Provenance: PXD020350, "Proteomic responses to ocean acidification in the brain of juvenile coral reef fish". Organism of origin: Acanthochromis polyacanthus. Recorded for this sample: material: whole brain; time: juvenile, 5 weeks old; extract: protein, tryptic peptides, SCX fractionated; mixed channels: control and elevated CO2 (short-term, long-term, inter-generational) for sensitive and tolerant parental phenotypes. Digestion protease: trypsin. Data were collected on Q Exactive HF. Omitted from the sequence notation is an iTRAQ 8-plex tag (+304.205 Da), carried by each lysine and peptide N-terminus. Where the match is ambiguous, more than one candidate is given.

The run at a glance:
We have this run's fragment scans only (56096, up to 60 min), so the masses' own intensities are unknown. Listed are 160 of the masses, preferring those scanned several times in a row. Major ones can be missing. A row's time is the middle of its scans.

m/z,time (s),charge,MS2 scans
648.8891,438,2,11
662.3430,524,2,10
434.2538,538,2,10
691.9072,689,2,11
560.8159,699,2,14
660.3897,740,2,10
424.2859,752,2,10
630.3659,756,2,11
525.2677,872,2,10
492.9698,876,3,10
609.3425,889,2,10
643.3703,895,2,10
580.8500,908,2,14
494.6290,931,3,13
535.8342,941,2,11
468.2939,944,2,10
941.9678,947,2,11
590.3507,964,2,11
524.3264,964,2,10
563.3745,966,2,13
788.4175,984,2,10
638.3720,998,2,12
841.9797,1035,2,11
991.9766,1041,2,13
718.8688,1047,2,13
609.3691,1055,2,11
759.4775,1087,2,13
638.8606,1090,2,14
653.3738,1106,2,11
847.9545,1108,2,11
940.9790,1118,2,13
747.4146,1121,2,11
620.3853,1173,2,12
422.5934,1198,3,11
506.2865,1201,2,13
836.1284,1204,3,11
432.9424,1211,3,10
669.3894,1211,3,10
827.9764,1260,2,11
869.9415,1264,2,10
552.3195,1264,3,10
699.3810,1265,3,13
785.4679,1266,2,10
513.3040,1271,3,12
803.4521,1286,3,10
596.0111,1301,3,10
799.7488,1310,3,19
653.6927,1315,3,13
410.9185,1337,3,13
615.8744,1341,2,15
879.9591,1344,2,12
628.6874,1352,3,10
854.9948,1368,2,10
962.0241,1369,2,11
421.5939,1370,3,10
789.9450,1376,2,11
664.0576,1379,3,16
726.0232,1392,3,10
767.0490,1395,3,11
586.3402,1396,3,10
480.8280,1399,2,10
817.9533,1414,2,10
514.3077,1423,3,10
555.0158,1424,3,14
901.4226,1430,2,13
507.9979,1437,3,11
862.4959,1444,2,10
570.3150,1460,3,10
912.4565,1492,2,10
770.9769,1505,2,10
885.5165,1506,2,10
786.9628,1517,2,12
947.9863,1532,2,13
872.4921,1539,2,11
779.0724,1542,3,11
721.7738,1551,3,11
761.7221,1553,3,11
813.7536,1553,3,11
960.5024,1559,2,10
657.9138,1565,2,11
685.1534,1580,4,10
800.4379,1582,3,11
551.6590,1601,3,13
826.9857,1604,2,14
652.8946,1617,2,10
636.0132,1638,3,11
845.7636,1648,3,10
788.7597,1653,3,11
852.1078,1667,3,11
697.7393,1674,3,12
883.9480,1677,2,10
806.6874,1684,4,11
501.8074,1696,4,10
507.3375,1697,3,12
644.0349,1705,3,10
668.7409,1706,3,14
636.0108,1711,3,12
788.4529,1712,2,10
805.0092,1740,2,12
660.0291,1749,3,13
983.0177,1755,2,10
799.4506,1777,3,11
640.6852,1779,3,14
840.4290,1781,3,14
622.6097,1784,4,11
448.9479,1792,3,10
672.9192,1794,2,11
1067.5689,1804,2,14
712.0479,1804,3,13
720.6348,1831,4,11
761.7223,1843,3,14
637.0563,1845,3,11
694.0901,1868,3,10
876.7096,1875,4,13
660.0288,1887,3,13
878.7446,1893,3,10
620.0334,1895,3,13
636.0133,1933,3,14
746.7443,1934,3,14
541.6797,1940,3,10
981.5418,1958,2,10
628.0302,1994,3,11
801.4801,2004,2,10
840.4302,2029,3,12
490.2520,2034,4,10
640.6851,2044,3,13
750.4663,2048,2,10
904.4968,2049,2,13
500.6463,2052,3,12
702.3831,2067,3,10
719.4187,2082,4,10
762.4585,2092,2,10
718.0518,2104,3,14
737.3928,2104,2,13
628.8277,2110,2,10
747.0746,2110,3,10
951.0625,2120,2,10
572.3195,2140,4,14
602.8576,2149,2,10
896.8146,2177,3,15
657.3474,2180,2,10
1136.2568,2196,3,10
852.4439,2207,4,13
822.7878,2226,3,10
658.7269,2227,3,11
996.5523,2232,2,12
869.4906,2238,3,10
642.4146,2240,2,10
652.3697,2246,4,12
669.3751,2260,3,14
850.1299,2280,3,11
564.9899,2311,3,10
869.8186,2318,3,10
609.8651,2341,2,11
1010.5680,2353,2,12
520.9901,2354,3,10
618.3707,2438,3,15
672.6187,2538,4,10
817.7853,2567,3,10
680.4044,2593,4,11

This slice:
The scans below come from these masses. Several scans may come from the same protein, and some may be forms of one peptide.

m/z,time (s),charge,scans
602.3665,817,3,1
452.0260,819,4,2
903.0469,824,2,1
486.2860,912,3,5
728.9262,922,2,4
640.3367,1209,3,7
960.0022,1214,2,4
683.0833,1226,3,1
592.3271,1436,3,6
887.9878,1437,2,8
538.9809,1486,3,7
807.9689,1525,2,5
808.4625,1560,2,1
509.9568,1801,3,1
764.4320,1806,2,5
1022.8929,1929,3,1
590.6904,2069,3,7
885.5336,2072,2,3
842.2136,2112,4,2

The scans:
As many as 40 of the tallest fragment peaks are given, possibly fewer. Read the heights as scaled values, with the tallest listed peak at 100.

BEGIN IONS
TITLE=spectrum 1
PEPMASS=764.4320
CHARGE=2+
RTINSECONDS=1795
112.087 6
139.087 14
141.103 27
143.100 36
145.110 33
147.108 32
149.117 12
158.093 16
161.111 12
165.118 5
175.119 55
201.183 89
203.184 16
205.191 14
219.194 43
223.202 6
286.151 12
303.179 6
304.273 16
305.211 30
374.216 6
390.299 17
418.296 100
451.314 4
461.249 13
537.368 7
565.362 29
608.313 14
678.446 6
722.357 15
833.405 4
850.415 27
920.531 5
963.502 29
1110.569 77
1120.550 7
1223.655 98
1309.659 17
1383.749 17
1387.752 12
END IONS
Interpretation: LFLQNFSAGAR [0.99]
From: Parvalbumin (A0A3Q1EDK8)
Fragment annotation: 175.119 [y(1)]; 303.179 [y(3)]; 374.216 [y(4)]; 461.249 [y(5)]; 608.313 [y(6)]; 722.357 [y(7)]; 850.415 [y(8)]; 963.502 [y(9)]; 1110.569 [y(10)]; 418.296 [b(1)]; 565.362 [b(2)]; 678.446 [b(3)]; 158.093 [y(1)-NH3]; 286.151 [y(3)-NH3]; 390.299 [a(1)]; 537.368 [a(2)]; 112.087 [imm(R-NH3)]; 305.211 [tag ion]

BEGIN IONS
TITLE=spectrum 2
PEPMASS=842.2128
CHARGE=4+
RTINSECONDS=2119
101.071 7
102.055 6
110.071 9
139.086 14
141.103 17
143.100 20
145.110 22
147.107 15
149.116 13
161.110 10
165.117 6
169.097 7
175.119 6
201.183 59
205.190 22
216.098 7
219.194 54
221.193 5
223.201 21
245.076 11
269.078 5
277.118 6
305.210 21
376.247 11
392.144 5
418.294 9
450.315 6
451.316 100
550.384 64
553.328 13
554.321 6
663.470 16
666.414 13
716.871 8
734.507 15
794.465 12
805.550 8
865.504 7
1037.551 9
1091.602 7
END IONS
Interpretation: TFLQAGDSDGDGKIGVDEFAALVK [0.90]
From: Parvalbumin (A0A3Q1EDK8)
Fragment annotation: 451.316 [y(1)]; 550.384 [y(2)]; 663.470 [y(3)]; 734.507 [y(4)]; 805.550 [y(5)]; 553.328 [b(2)]; 666.414 [b(3)]; 794.465 [b(4)]; 865.504 [b(5)]; 1037.551 [b(7)]; 392.144 [int(DEF)]; 101.071 [imm(Q)]; 102.055 [imm(E)]; 305.210 [tag ion]

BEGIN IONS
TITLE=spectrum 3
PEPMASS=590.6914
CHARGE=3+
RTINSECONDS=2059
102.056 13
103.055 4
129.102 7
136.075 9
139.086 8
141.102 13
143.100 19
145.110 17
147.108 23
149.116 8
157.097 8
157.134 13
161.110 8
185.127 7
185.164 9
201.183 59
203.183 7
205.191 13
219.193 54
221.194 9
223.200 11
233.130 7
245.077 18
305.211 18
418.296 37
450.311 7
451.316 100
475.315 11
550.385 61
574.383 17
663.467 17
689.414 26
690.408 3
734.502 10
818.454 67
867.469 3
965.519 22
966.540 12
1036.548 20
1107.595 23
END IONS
Relative to scan 2, the neutral mass is about 1595.77 Da lighter. The peaks in common include scan 2's y(1), y(2), y(3) and y(4).
Interpretation: IGVDEFAALVK [0.99]
From: Parvalbumin (A0A3Q1EDK8)
Fragment annotation: 451.316 [y(1)]; 550.385 [y(2)]; 663.467 [y(3)]; 734.502 [y(4)]; 418.296 [b(1)]; 475.315 [b(2)]; 574.383 [b(3)]; 689.414 [b(4)]; 818.454 [b(5)]; 965.519 [b(6)]; 1036.548 [b(7)]; 1107.595 [b(8)]; 129.102 [int(GV-CO)]; 157.097 [int(GV)]; 157.134 [int(AL-CO)]; 185.127 [int(AL)]; 245.077 [int(DE)]; 102.056 [imm(E)]; 305.211 [tag ion]

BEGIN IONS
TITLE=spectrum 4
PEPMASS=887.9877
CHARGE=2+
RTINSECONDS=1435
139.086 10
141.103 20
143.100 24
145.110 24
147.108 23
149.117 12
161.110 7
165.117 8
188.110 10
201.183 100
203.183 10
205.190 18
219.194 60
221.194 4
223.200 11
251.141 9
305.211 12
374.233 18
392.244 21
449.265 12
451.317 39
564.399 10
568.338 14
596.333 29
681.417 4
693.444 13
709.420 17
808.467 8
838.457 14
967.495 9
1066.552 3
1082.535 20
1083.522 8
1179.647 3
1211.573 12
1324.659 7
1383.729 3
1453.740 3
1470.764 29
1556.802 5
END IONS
Interpretation: SGFIEEDELK [0.99]
From: Parvalbumin (A0A3Q1EDK8)
Fragment annotation: 451.317 [y(1)]; 564.399 [y(2)]; 693.444 [y(3)]; 808.467 [y(4)]; 1066.552 [y(6)]; 1179.647 [y(7)]; 1383.729 [y(9)]; 392.244 [b(1)]; 449.265 [b(2)]; 596.333 [b(3)]; 709.420 [b(4)]; 838.457 [b(5)]; 967.495 [b(6)]; 1082.535 [b(7)]; 1211.573 [b(8)]; 1324.659 [b(9)]; 568.338 [a(3)]; 681.417 [a(4)]; 305.211 [tag ion]

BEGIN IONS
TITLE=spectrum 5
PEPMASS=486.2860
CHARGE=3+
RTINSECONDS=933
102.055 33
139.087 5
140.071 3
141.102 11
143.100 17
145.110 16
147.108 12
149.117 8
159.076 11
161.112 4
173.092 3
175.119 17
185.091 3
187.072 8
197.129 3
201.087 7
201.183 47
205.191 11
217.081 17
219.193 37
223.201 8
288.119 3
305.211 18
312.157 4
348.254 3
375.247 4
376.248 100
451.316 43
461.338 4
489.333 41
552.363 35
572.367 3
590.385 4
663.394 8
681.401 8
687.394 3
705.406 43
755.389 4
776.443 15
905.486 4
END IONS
Interpretation: ALTDAETK [0.99]
From: Parvalbumin (A0A3Q1EDK8)
Fragment annotation: 451.316 [y(1)]; 552.363 [y(2)]; 681.401 [y(3)]; 376.248 [b(1)]; 489.333 [b(2)]; 590.385 [b(3)]; 705.406 [b(4)]; 776.443 [b(5)]; 905.486 [b(6)]; 663.394 [y(3)-H2O]; 572.367 [b(3)-H2O]; 687.394 [b(4)-H2O]; 348.254 [a(1)]; 461.338 [a(2)]; 159.076 [int(DA-CO)]; 173.092 [int(AE-CO)]; 187.072 [int(DA)]; 201.087 [int(AE)]; 217.081 [int(TD)]; 288.119 [int(TDA)]; 102.055 [imm(E)]; 305.211 [tag ion]

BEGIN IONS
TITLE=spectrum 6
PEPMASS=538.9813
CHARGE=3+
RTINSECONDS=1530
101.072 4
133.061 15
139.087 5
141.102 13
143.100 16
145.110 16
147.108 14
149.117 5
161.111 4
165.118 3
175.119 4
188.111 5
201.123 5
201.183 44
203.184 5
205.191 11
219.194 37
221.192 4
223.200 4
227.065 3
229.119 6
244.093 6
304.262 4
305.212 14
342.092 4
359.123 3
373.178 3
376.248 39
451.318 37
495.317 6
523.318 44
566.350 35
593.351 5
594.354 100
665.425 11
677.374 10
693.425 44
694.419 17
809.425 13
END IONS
Interpretation: AFAVIDQDK [0.99]
From: Parvalbumin (A0A3Q1EDK8)
Fragment annotation: 451.318 [y(1)]; 566.350 [y(2)]; 809.425 [y(4)]; 376.248 [b(1)]; 523.318 [b(2)]; 594.354 [b(3)]; 693.425 [b(4)]; 677.374 [y(3)-NH3]; 495.317 [a(2)]; 665.425 [a(4)]; 201.123 [int(ID-CO)]; 229.119 [int(ID)]; 244.093 [int(DQ)]; 101.072 [imm(Q)]; 305.212 [tag ion]

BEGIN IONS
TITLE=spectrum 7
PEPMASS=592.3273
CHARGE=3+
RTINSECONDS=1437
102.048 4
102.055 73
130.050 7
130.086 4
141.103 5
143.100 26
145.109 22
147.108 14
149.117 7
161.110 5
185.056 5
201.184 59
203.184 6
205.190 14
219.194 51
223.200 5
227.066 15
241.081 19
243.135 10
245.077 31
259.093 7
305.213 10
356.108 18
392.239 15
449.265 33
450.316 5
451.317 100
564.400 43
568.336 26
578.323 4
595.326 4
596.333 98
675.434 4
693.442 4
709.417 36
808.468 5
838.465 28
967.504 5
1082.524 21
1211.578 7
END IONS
The same neutral mass as scan 4, at another charge and at about the same time. The peaks in common include that scan's b(5), b(6), b(7), b(8), y(1), y(2), y(3) and y(4).
Interpretation: SGFIEEDELK [0.99]
From: Parvalbumin (A0A3Q1EDK8)
Fragment annotation: 451.317 [y(1)]; 564.400 [y(2)]; 693.442 [y(3)]; 808.468 [y(4)]; 392.239 [b(1)]; 449.265 [b(2)]; 596.333 [b(3)]; 709.417 [b(4)]; 838.465 [b(5)]; 967.504 [b(6)]; 1082.524 [b(7)]; 1211.578 [b(8)]; 675.434 [y(3)-H2O]; 578.323 [b(3)-H2O]; 568.336 [a(3)]; 227.066 [int(ED-H2O)]; 241.081 [int(EE-H2O)]; 243.135 [int(IE)]; 245.077 [int(ED)]; 259.093 [int(EE)]; 102.055 [imm(E)]; 305.213 [tag ion]

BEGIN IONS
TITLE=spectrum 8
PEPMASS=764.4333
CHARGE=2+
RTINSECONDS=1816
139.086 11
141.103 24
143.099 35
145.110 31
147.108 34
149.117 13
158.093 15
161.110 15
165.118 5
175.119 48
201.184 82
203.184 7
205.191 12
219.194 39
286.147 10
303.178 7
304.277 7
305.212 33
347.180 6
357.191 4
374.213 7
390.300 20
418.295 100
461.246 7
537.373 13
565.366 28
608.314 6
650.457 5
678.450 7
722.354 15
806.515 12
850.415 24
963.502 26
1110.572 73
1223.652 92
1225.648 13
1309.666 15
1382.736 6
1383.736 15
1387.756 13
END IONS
Same precursor as scan 1 and at about the same time. Shared peaks include scan 1's y(3), y(4), y(5), y(6), y(7), y(8), y(9) and y(10).
Interpretation: LFLQNFSAGAR [0.99]
From: Parvalbumin (A0A3Q1EDK8)
Fragment annotation: 175.119 [y(1)]; 303.178 [y(3)]; 374.213 [y(4)]; 461.246 [y(5)]; 608.314 [y(6)]; 722.354 [y(7)]; 850.415 [y(8)]; 963.502 [y(9)]; 1110.572 [y(10)]; 418.295 [b(1)]; 565.366 [b(2)]; 678.450 [b(3)]; 806.515 [b(4)]; 158.093 [y(1)-NH3]; 286.147 [y(3)-NH3]; 357.191 [y(4)-NH3]; 390.300 [a(1)]; 537.373 [a(2)]; 650.457 [a(3)]; 305.212 [tag ion]

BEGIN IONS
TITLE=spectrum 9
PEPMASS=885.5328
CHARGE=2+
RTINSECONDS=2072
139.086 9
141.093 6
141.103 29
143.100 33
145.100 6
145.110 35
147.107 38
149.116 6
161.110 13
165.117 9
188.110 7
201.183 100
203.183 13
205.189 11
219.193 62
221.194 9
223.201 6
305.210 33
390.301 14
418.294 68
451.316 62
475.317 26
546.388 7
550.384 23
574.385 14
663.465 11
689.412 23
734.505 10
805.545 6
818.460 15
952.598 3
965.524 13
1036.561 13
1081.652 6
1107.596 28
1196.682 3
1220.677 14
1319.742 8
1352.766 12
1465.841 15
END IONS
The same neutral mass as scan 3, at another charge and at about the same time. Recurring here: scan 3's b(5), b(6), b(7), b(8), y(1), y(2), y(3) and y(4).
Interpretation: IGVDEFAALVK [0.99]
From: Parvalbumin (A0A3Q1EDK8)
Fragment annotation: 451.316 [y(1)]; 550.384 [y(2)]; 663.465 [y(3)]; 734.505 [y(4)]; 805.545 [y(5)]; 1081.652 [y(7)]; 1196.682 [y(8)]; 1352.766 [y(10)]; 418.294 [b(1)]; 475.317 [b(2)]; 574.385 [b(3)]; 689.412 [b(4)]; 818.460 [b(5)]; 965.524 [b(6)]; 1036.561 [b(7)]; 1107.596 [b(8)]; 1220.677 [b(9)]; 1319.742 [b(10)]; 390.301 [a(1)]; 546.388 [a(3)]; 305.210 [tag ion]

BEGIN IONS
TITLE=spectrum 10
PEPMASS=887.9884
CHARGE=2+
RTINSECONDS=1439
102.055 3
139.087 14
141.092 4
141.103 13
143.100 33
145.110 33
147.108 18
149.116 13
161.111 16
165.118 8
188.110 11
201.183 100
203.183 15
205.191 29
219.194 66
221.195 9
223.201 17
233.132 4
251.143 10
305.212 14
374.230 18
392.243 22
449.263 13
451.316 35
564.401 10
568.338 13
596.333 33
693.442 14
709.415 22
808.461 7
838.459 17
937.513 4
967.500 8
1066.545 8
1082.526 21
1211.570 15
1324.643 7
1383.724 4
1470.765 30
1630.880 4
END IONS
The same precursor as scan 4 and at about the same time. Recurring here: scan 4's b(8), b(9), y(1), y(2), y(3), y(4), y(6) and y(9).
Interpretation: SGFIEEDELK [0.99]
From: Parvalbumin (A0A3Q1EDK8)
Fragment annotation: 451.316 [y(1)]; 564.401 [y(2)]; 693.442 [y(3)]; 808.461 [y(4)]; 937.513 [y(5)]; 1066.545 [y(6)]; 1383.724 [y(9)]; 392.243 [b(1)]; 449.263 [b(2)]; 596.333 [b(3)]; 709.415 [b(4)]; 838.459 [b(5)]; 967.500 [b(6)]; 1082.526 [b(7)]; 1211.570 [b(8)]; 1324.643 [b(9)]; 568.338 [a(3)]; 102.055 [imm(E)]; 305.212 [tag ion]

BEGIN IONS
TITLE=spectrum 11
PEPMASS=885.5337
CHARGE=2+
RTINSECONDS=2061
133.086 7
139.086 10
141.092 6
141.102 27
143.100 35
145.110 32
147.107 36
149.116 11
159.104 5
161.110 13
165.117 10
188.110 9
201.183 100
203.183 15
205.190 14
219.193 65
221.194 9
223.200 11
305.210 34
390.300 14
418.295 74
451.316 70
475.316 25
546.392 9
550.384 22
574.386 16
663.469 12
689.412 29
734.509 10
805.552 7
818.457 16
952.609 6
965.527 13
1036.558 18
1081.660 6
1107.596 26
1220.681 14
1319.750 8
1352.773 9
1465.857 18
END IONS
The same neutral mass as scan 3, at another charge and at about the same time. Recurring here: scan 3's b(5), b(6), b(7), b(8), y(1), y(2), y(3) and y(4).
Interpretation: IGVDEFAALVK [0.99]
From: Parvalbumin (A0A3Q1EDK8)
Fragment annotation: 451.316 [y(1)]; 550.384 [y(2)]; 663.469 [y(3)]; 734.509 [y(4)]; 805.552 [y(5)]; 952.609 [y(6)]; 1081.660 [y(7)]; 1352.773 [y(10)]; 418.295 [b(1)]; 475.316 [b(2)]; 574.386 [b(3)]; 689.412 [b(4)]; 818.457 [b(5)]; 965.527 [b(6)]; 1036.558 [b(7)]; 1107.596 [b(8)]; 1220.681 [b(9)]; 1319.750 [b(10)]; 390.300 [a(1)]; 546.392 [a(3)]; 305.210 [tag ion]

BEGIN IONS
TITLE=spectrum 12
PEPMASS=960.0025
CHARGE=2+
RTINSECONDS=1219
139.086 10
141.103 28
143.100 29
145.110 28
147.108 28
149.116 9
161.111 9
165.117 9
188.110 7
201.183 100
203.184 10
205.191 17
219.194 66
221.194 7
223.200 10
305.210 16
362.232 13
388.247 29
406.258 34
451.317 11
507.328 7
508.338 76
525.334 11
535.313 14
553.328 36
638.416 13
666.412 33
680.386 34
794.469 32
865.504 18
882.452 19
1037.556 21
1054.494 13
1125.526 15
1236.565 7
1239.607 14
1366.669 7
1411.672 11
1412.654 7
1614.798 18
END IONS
Compared with scan 2, this peptide measures about 1446.83 Da lighter. The peaks in common include scan 2's b(2), b(3), b(4), b(5), b(7) and y(1).
Interpretation: TFLQAGDSDGDGK [0.99]
From: Parvalbumin (A0A3Q1EDK8)
Fragment annotation: 451.317 [y(1)]; 508.338 [y(2)]; 680.386 [y(4)]; 882.452 [y(6)]; 1054.494 [y(8)]; 1125.526 [y(9)]; 1366.669 [y(11)]; 406.258 [b(1)]; 553.328 [b(2)]; 666.412 [b(3)]; 794.469 [b(4)]; 865.504 [b(5)]; 1037.556 [b(7)]; 1239.607 [b(9)]; 1411.672 [b(11)]; 1236.565 [y(10)-NH3]; 535.313 [b(2)-H2O]; 525.334 [a(2)]; 638.416 [a(3)]; 305.210 [tag ion]

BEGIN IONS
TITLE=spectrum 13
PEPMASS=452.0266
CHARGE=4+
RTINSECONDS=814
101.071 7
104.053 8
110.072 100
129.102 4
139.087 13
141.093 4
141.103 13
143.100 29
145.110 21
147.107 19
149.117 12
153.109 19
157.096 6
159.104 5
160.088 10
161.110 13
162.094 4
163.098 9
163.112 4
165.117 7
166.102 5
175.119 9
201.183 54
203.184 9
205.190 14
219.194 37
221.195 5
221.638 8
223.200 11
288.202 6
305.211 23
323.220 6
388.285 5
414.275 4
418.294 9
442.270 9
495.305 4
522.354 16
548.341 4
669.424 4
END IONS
Interpretation: HKDFFAK [0.90]
From: Parvalbumin (A0A3Q1EDK8)
Fragment annotation: 522.354 [y(2)]; 669.424 [y(3)]; 442.270 [b(1)]; 221.638 [b(1)^2]; 495.305 [b(3)^2]; 414.275 [a(1)]; 110.072 [imm(H)]; 305.211 [tag ion]

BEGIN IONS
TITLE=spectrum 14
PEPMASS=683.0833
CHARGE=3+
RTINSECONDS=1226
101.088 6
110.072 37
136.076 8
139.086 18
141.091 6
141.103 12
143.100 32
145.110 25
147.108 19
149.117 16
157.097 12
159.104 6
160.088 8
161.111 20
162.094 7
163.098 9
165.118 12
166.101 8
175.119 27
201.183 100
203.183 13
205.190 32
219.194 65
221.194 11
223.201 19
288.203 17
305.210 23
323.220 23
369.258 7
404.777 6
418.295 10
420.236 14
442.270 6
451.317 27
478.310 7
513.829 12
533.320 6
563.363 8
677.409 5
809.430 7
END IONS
Interpretation: KAFAVIDQDK [0.90]
From: Parvalbumin (A0A3Q1EDK8)
Fragment annotation: 451.317 [y(1)]; 809.430 [y(4)]; 369.258 [b(1)^2]; 404.777 [b(2)^2]; 478.310 [b(3)^2]; 513.829 [b(4)^2]; 563.363 [b(5)^2]; 305.210 [tag ion]

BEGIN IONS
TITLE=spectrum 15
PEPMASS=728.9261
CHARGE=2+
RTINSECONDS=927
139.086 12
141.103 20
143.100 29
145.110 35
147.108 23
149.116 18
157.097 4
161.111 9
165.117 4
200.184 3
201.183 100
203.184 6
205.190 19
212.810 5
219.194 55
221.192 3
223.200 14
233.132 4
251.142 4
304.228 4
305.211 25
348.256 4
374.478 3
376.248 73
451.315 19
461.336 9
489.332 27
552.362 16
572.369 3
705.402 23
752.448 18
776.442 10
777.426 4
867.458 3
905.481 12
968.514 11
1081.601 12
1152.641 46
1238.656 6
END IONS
The same neutral mass as scan 5, in a different charge state and at about the same time. Recurring here: that scan's b(1), b(2), b(4), b(5), b(6), y(1) and y(2).
Interpretation: ALTDAETK [0.99]
From: Parvalbumin (A0A3Q1EDK8)
Fragment annotation: 451.315 [y(1)]; 552.362 [y(2)]; 752.448 [y(4)]; 867.458 [y(5)]; 968.514 [y(6)]; 1081.601 [y(7)]; 376.248 [b(1)]; 489.332 [b(2)]; 705.402 [b(4)]; 776.442 [b(5)]; 905.481 [b(6)]; 572.369 [b(3)-H2O]; 348.256 [a(1)]; 461.336 [a(2)]; 305.211 [tag ion]

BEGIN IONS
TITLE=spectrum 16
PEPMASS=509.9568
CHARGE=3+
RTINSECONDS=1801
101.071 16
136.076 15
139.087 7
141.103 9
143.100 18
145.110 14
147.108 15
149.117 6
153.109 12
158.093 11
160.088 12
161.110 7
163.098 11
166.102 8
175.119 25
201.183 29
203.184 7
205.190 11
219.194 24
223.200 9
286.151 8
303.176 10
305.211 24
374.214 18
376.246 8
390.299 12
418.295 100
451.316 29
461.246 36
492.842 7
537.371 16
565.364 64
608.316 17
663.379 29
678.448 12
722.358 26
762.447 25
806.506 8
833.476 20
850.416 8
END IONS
Same neutral mass as scan 1, at another charge and at about the same time. Shared peaks include that scan's b(3), y(1), y(3), y(4), y(5), y(6), y(7) and y(8).
Interpretation: LFLQNFSAGAR [0.99]
From: Parvalbumin (A0A3Q1EDK8)
Fragment annotation: 175.119 [y(1)]; 303.176 [y(3)]; 374.214 [y(4)]; 461.246 [y(5)]; 608.316 [y(6)]; 722.358 [y(7)]; 850.416 [y(8)]; 418.295 [b(1)]; 565.364 [b(2)]; 678.448 [b(3)]; 806.506 [b(4)]; 158.093 [y(1)-NH3]; 286.151 [y(3)-NH3]; 390.299 [a(1)]; 537.371 [a(2)]; 101.071 [imm(Q)]; 305.211 [tag ion]

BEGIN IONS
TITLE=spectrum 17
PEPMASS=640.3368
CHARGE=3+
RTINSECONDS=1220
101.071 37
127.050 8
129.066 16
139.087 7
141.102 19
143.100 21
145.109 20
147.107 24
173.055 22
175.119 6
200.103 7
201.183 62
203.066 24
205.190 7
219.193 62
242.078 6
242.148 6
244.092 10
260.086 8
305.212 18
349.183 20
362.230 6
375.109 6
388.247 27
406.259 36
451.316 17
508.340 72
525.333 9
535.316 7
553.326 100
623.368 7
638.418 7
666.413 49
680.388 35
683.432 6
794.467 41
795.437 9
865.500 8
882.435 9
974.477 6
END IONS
Same neutral mass as scan 12, in a different charge state and at about the same time. The peaks in common include scan 12's b(2), b(3), b(4), b(5), y(1), y(2), y(4) and y(6).
Interpretation: TFLQAGDSDGDGK [0.99]
From: Parvalbumin (A0A3Q1EDK8)
Fragment annotation: 451.316 [y(1)]; 508.340 [y(2)]; 623.368 [y(3)]; 680.388 [y(4)]; 882.435 [y(6)]; 406.259 [b(1)]; 553.326 [b(2)]; 666.413 [b(3)]; 794.467 [b(4)]; 865.500 [b(5)]; 535.316 [b(2)-H2O]; 525.333 [a(2)]; 638.418 [a(3)]; 129.066 [int(AG)]; 173.055 [int(GD)]; 200.103 [int(QA)]; 203.066 [int(DS)]; 242.078 [int(GDS-H2O)]; 242.148 [int(LQ)]; 244.092 [int(AGD)]; 260.086 [int(GDS)]; 101.071 [imm(Q)]; 305.212 [tag ion]

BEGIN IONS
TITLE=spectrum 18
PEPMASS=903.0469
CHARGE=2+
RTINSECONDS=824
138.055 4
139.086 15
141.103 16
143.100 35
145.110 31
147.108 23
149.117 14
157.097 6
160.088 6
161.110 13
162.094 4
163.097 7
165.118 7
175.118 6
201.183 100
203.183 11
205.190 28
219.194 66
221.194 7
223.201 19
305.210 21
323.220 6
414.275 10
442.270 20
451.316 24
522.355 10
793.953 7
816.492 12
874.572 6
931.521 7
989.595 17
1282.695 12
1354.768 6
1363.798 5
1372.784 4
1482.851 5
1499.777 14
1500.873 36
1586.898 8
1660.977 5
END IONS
Interpretation: HKDFFAK [0.99]
From: Parvalbumin (A0A3Q1EDK8)
Fragment annotation: 451.316 [y(1)]; 522.355 [y(2)]; 816.492 [y(4)]; 931.521 [y(5)]; 442.270 [b(1)]; 874.572 [b(2)]; 989.595 [b(3)]; 1354.768 [b(6)]; 414.275 [a(1)]; 305.210 [tag ion]

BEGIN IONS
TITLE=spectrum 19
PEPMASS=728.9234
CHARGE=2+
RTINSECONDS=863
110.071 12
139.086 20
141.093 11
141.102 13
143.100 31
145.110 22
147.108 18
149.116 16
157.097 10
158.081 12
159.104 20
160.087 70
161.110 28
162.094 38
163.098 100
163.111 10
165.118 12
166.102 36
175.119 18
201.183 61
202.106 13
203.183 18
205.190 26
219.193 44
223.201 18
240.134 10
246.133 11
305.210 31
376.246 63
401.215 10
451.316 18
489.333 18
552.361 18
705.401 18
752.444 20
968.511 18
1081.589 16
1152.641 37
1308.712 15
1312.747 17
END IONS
Same neutral mass as scan 5, at another charge. The peaks in common include scan 5's b(1), b(2), b(4), y(1) and y(2).
Interpretation: ALTDAETK [0.99]
From: Parvalbumin (A0A3Q1EDK8)
Fragment annotation: 451.316 [y(1)]; 552.361 [y(2)]; 752.444 [y(4)]; 968.511 [y(6)]; 1081.589 [y(7)]; 376.246 [b(1)]; 489.333 [b(2)]; 705.401 [b(4)]; 305.210 [tag ion]

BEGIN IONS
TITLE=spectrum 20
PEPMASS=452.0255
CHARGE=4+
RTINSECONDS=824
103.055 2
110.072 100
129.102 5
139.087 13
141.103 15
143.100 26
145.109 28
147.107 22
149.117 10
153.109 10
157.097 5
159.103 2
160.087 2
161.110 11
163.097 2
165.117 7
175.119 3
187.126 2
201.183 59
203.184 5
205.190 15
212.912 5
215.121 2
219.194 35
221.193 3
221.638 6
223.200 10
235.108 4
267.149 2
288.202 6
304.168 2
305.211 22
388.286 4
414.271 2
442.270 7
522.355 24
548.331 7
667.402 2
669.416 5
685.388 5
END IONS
Same precursor as scan 13 and at about the same time. The peaks in common include scan 13's b(1), b(1)^2, y(2) and y(3).
Interpretation: HKDFFAK [0.85]
From: Parvalbumin (A0A3Q1EDK8)
Fragment annotation: 522.355 [y(2)]; 669.416 [y(3)]; 442.270 [b(1)]; 221.638 [b(1)^2]; 414.271 [a(1)]; 110.072 [imm(H)]; 305.211 [tag ion]

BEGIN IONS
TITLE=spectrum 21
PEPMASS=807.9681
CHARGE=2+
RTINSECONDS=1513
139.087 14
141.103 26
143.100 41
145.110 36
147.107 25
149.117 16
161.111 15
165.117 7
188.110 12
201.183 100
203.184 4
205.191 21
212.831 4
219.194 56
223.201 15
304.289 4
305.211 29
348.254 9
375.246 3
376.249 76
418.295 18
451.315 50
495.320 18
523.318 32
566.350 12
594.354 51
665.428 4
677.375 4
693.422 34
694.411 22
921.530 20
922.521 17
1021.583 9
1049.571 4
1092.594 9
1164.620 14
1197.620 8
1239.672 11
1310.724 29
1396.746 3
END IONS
The same neutral mass as scan 6, in a different charge state and at about the same time. The peaks in common include scan 6's b(1), b(2), b(3), b(4), y(1) and y(2).
Interpretation: AFAVIDQDK [0.99]
From: Parvalbumin (A0A3Q1EDK8)
Fragment annotation: 451.315 [y(1)]; 566.350 [y(2)]; 694.411 [y(3)]; 922.521 [y(5)]; 1021.583 [y(6)]; 1239.672 [y(8)]; 376.249 [b(1)]; 523.318 [b(2)]; 594.354 [b(3)]; 693.422 [b(4)]; 921.530 [b(6)]; 1164.620 [b(8)]; 677.375 [y(3)-NH3]; 348.254 [a(1)]; 495.320 [a(2)]; 665.428 [a(4)]; 305.211 [tag ion]

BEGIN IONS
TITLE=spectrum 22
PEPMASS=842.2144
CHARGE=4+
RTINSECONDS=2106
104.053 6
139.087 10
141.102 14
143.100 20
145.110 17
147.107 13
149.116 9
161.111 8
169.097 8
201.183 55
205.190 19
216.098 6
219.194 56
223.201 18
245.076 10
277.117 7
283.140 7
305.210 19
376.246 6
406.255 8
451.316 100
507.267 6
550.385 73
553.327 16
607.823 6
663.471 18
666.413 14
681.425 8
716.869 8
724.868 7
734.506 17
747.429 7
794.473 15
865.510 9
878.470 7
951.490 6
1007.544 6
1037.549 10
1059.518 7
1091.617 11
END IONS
The same precursor as scan 2 and at about the same time. The peaks in common include scan 2's b(3), b(4), b(5), b(7), y(1), y(2), y(3) and y(4).
Interpretation: TFLQAGDSDGDGKIGVDEFAALVK [0.90]
From: Parvalbumin (A0A3Q1EDK8)
Fragment annotation: 451.316 [y(1)]; 550.385 [y(2)]; 663.471 [y(3)]; 734.506 [y(4)]; 406.255 [b(1)]; 553.327 [b(2)]; 666.413 [b(3)]; 794.473 [b(4)]; 865.510 [b(5)]; 1037.549 [b(7)]; 1007.544 [b(14)^2]; 245.076 [int(DE)]; 277.117 [int(EF)]; 305.210 [tag ion]

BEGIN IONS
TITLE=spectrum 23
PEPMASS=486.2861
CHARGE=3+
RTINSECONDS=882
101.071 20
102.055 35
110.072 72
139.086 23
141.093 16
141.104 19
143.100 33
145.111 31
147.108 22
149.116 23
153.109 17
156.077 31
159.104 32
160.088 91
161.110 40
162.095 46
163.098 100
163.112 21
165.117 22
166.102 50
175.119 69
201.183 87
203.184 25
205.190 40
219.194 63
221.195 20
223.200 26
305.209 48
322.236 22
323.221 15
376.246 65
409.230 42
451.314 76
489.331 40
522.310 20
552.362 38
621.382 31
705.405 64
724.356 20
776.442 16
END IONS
Same precursor as scan 5. The peaks in common include scan 5's b(1), b(2), b(4), b(5), y(1) and y(2).
Interpretation: ALTDAETK [0.99]
From: Parvalbumin (A0A3Q1EDK8)
Fragment annotation: 451.314 [y(1)]; 552.362 [y(2)]; 376.246 [b(1)]; 489.331 [b(2)]; 705.405 [b(4)]; 776.442 [b(5)]; 102.055 [imm(E)]; 305.209 [tag ion]
Apparently also in the isolation window: M[+15.9949]GSQIVIPHR (3+, m/z 486.61): 175.119 [y(1)]; 409.230 [y(3)]; 522.310 [y(4)]; 621.382 [y(5)]; 724.356 [b(4)]

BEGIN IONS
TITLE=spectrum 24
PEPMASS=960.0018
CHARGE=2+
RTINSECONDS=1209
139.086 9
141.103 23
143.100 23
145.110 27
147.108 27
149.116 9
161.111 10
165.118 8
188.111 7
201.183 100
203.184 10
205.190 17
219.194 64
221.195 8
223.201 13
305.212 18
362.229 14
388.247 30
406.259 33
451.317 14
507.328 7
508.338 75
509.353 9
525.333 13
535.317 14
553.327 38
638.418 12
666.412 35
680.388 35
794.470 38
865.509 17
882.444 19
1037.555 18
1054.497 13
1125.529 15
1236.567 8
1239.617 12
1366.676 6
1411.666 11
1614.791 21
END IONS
The same neutral mass as scan 17, in a different charge state and at about the same time. Shared peaks include scan 17's b(2), b(3), b(4), b(5), y(1), y(2), y(4) and y(6).
Interpretation: TFLQAGDSDGDGK [0.99]
From: Parvalbumin (A0A3Q1EDK8)
Fragment annotation: 451.317 [y(1)]; 508.338 [y(2)]; 680.388 [y(4)]; 882.444 [y(6)]; 1054.497 [y(8)]; 1125.529 [y(9)]; 1366.676 [y(11)]; 406.259 [b(1)]; 553.327 [b(2)]; 666.412 [b(3)]; 794.470 [b(4)]; 865.509 [b(5)]; 1037.555 [b(7)]; 1239.617 [b(9)]; 1411.666 [b(11)]; 1236.567 [y(10)-NH3]; 535.317 [b(2)-H2O]; 525.333 [a(2)]; 638.418 [a(3)]; 305.212 [tag ion]

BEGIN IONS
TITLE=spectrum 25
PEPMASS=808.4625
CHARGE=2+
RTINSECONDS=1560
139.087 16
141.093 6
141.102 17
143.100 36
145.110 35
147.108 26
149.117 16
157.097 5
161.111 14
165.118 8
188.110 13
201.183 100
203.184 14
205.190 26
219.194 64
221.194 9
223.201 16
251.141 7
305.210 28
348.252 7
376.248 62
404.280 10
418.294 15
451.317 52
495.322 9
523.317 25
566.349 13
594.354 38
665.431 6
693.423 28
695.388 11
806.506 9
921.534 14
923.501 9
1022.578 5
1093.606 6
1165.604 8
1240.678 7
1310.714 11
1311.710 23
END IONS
Relative to scan 6, this peptide measures about 0.99 Da heavier. Recurring here: scan 6's b(1), b(2), b(3), b(4), y(1) and y(2).
Interpretation: AFAVIDQ[+0.9840]DK [0.99]
From: Parvalbumin (A0A3Q1EDK8)
Fragment annotation: 451.317 [y(1)]; 566.349 [y(2)]; 695.388 [y(3)]; 923.501 [y(5)]; 1022.578 [y(6)]; 1093.606 [y(7)]; 1240.678 [y(8)]; 376.248 [b(1)]; 523.317 [b(2)]; 594.354 [b(3)]; 693.423 [b(4)]; 806.506 [b(5)]; 921.534 [b(6)]; 1165.604 [b(8)]; 348.252 [a(1)]; 495.322 [a(2)]; 665.431 [a(4)]; 305.210 [tag ion]

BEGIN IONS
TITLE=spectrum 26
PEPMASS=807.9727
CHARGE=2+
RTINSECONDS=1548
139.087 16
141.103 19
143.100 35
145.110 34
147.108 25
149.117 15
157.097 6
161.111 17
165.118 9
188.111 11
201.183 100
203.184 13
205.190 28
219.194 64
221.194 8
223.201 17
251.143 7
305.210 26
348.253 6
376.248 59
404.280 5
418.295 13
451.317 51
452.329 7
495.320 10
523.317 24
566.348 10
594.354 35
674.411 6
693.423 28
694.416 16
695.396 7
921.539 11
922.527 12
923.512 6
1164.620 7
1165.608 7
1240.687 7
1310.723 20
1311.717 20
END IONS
The same neutral mass as scan 6, in a different charge state and at about the same time. Shared peaks include scan 6's b(1), b(2), b(3), b(4), y(1) and y(2).
Interpretation: AFAVIDQDK [0.90]
From: Parvalbumin (A0A3Q1EDK8)
Fragment annotation: 451.317 [y(1)]; 566.348 [y(2)]; 694.416 [y(3)]; 922.527 [y(5)]; 376.248 [b(1)]; 523.317 [b(2)]; 594.354 [b(3)]; 693.423 [b(4)]; 921.539 [b(6)]; 1164.620 [b(8)]; 348.253 [a(1)]; 495.320 [a(2)]; 305.210 [tag ion]

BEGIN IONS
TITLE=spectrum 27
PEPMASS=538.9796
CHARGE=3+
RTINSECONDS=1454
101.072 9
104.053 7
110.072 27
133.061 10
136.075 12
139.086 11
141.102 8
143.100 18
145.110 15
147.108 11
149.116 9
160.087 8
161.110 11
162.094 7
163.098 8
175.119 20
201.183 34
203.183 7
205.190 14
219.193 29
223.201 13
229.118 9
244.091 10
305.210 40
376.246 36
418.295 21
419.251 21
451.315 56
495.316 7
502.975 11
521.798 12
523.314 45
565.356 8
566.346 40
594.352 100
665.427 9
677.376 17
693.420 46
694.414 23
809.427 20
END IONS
Same neutral mass as scan 21, in a different charge state. Shared peaks include that scan's b(1), b(2), b(3), b(4), y(1) and y(2).
Interpretation: AFAVIDQDK [0.99]
From: Parvalbumin (A0A3Q1EDK8)
Fragment annotation: 451.315 [y(1)]; 566.346 [y(2)]; 809.427 [y(4)]; 376.246 [b(1)]; 523.314 [b(2)]; 594.352 [b(3)]; 693.420 [b(4)]; 677.376 [y(3)-NH3]; 495.316 [a(2)]; 665.427 [a(4)]; 229.118 [int(ID)]; 244.091 [int(DQ)]; 101.072 [imm(Q)]; 305.210 [tag ion]

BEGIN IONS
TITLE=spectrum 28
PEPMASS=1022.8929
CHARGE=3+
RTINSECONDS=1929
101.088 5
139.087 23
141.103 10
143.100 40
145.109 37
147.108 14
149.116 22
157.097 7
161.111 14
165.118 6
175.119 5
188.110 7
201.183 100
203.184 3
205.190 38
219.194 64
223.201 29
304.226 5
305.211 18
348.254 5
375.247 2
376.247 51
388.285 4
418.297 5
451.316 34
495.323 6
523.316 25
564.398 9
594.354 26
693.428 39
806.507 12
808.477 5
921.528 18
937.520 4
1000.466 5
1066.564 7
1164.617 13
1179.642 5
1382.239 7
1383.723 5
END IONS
Against scan 10, this peptide measures about 1291.69 Da heavier. Shared peaks include that scan's y(1), y(2), y(4), y(5), y(6) and y(9).
Interpretation: AFAVIDQDKSGFIEEDELK [0.99]
From: Parvalbumin (A0A3Q1EDK8)
Fragment annotation: 451.316 [y(1)]; 564.398 [y(2)]; 808.477 [y(4)]; 937.520 [y(5)]; 1066.564 [y(6)]; 1179.642 [y(7)]; 1383.723 [y(9)]; 376.247 [b(1)]; 523.316 [b(2)]; 594.354 [b(3)]; 693.428 [b(4)]; 806.507 [b(5)]; 921.528 [b(6)]; 1164.617 [b(8)]; 348.254 [a(1)]; 495.323 [a(2)]; 305.211 [tag ion]

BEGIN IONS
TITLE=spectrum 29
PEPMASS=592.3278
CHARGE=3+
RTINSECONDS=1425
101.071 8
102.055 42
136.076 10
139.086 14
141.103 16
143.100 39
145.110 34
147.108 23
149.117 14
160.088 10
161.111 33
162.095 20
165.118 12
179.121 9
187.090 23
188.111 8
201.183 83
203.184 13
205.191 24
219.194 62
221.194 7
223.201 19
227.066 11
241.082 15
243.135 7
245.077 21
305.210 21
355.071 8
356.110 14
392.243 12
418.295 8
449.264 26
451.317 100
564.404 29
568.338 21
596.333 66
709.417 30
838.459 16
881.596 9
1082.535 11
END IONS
Same neutral mass as scan 10, at another charge and at about the same time. The peaks in common include that scan's b(1), b(2), b(3), b(4), b(5), b(7), y(1) and y(2).
Interpretation: SGFIEEDELK [0.99]
From: Parvalbumin (A0A3Q1EDK8)
Fragment annotation: 451.317 [y(1)]; 564.404 [y(2)]; 392.243 [b(1)]; 449.264 [b(2)]; 596.333 [b(3)]; 709.417 [b(4)]; 838.459 [b(5)]; 1082.535 [b(7)]; 568.338 [a(3)]; 102.055 [imm(E)]; 305.210 [tag ion]

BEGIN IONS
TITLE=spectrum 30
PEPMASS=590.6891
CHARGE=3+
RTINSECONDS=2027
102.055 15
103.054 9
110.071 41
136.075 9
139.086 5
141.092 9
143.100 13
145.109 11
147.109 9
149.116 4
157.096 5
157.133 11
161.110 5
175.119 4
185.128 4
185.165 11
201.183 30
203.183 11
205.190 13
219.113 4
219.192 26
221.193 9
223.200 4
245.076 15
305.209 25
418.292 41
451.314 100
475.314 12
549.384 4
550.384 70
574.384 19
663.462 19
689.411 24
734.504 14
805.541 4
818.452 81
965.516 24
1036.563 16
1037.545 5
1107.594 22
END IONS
Same neutral mass as scan 9, at another charge. The peaks in common include scan 9's b(6), b(7), b(8), y(1), y(2), y(3), y(4) and y(5).
Interpretation: IGVDEFAALVK [0.99]
From: Parvalbumin (A0A3Q1EDK8)
Fragment annotation: 451.314 [y(1)]; 550.384 [y(2)]; 663.462 [y(3)]; 734.504 [y(4)]; 805.541 [y(5)]; 418.292 [b(1)]; 475.314 [b(2)]; 574.384 [b(3)]; 689.411 [b(4)]; 818.452 [b(5)]; 965.516 [b(6)]; 1036.563 [b(7)]; 1107.594 [b(8)]; 157.096 [int(GV)]; 157.133 [int(AL-CO)]; 185.128 [int(AL)]; 219.113 [int(FA)]; 245.076 [int(DE)]; 102.055 [imm(E)]; 305.209 [tag ion]

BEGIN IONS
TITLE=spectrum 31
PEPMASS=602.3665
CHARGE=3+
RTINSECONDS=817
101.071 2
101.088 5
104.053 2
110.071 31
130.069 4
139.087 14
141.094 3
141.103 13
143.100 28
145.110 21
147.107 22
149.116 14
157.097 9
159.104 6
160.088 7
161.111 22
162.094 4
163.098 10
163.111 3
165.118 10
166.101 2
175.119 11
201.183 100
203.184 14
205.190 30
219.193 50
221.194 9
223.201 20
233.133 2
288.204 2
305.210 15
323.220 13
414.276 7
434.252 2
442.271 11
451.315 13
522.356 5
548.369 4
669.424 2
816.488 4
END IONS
Same neutral mass as scan 13, in a different charge state and at about the same time. Shared peaks include scan 13's b(1), y(2) and y(3).
Interpretation: HKDFFAK [0.90]
From: Parvalbumin (A0A3Q1EDK8)
Fragment annotation: 451.315 [y(1)]; 522.356 [y(2)]; 669.424 [y(3)]; 816.488 [y(4)]; 442.271 [b(1)]; 414.276 [a(1)]; 110.071 [imm(H)]; 305.210 [tag ion]

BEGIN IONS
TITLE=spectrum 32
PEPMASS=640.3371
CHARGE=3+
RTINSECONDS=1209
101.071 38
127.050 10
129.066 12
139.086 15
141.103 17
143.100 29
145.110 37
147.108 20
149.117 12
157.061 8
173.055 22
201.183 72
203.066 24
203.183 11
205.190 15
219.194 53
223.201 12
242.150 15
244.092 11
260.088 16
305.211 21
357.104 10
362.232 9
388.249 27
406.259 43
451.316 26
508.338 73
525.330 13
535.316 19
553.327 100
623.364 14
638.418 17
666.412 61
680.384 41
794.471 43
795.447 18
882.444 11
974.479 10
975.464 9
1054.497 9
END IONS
Same neutral mass as scan 24, at another charge and at about the same time. Recurring here: scan 24's b(2), b(3), b(4), y(1), y(2), y(4), y(6) and y(8).
Interpretation: TFLQAGDSDGDGK [0.99]
From: Parvalbumin (A0A3Q1EDK8)
Fragment annotation: 451.316 [y(1)]; 508.338 [y(2)]; 623.364 [y(3)]; 680.384 [y(4)]; 882.444 [y(6)]; 1054.497 [y(8)]; 406.259 [b(1)]; 553.327 [b(2)]; 666.412 [b(3)]; 794.471 [b(4)]; 535.316 [b(2)-H2O]; 525.330 [a(2)]; 638.418 [a(3)]; 129.066 [int(AG)]; 173.055 [int(GD)]; 203.066 [int(DS)]; 242.150 [int(LQ)]; 244.092 [int(AGD)]; 260.088 [int(GDS)]; 101.071 [imm(Q)]; 305.211 [tag ion]

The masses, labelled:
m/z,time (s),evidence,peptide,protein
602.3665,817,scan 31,HKDFFAK,Parvalbumin (A0A3Q1EDK8)
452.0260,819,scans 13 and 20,HKDFFAK,Parvalbumin (A0A3Q1EDK8)
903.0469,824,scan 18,HKDFFAK,Parvalbumin (A0A3Q1EDK8)
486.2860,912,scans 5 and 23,ALTDAETK,Parvalbumin (A0A3Q1EDK8)
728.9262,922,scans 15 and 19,ALTDAETK,Parvalbumin (A0A3Q1EDK8)
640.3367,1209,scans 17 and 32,TFLQAGDSDGDGK,Parvalbumin (A0A3Q1EDK8)
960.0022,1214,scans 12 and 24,TFLQAGDSDGDGK,Parvalbumin (A0A3Q1EDK8)
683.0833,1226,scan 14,KAFAVIDQDK,Parvalbumin (A0A3Q1EDK8)
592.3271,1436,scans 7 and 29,SGFIEEDELK,Parvalbumin (A0A3Q1EDK8)
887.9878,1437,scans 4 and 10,SGFIEEDELK,Parvalbumin (A0A3Q1EDK8)
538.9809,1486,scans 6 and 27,AFAVIDQDK,Parvalbumin (A0A3Q1EDK8)
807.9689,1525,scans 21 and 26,AFAVIDQDK,Parvalbumin (A0A3Q1EDK8)
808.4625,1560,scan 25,AFAVIDQ[+0.9840]DK,Parvalbumin (A0A3Q1EDK8)
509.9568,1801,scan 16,LFLQNFSAGAR,Parvalbumin (A0A3Q1EDK8)
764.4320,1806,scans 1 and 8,LFLQNFSAGAR,Parvalbumin (A0A3Q1EDK8)
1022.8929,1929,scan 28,AFAVIDQDKSGFIEEDELK,Parvalbumin (A0A3Q1EDK8)
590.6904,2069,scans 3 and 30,IGVDEFAALVK,Parvalbumin (A0A3Q1EDK8)
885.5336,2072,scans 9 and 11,IGVDEFAALVK,Parvalbumin (A0A3Q1EDK8)
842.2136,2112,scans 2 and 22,TFLQAGDSDGDGKIGVDEFAALVK,Parvalbumin (A0A3Q1EDK8)

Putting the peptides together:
- Scans 1, 2, 3, 4, 5, 6, 7, 8, 9, 10, 11, 12, 13, 14, 15, 16, 17, 18, 19, 20, 21, 22, 23, 24, 25, 26, 27, 28, 29, 30, 31 and 32: 10 peptides of Parvalbumin (A0A3Q1EDK8). These scans cover residues 27-33 and 46-108 of its 109 residues.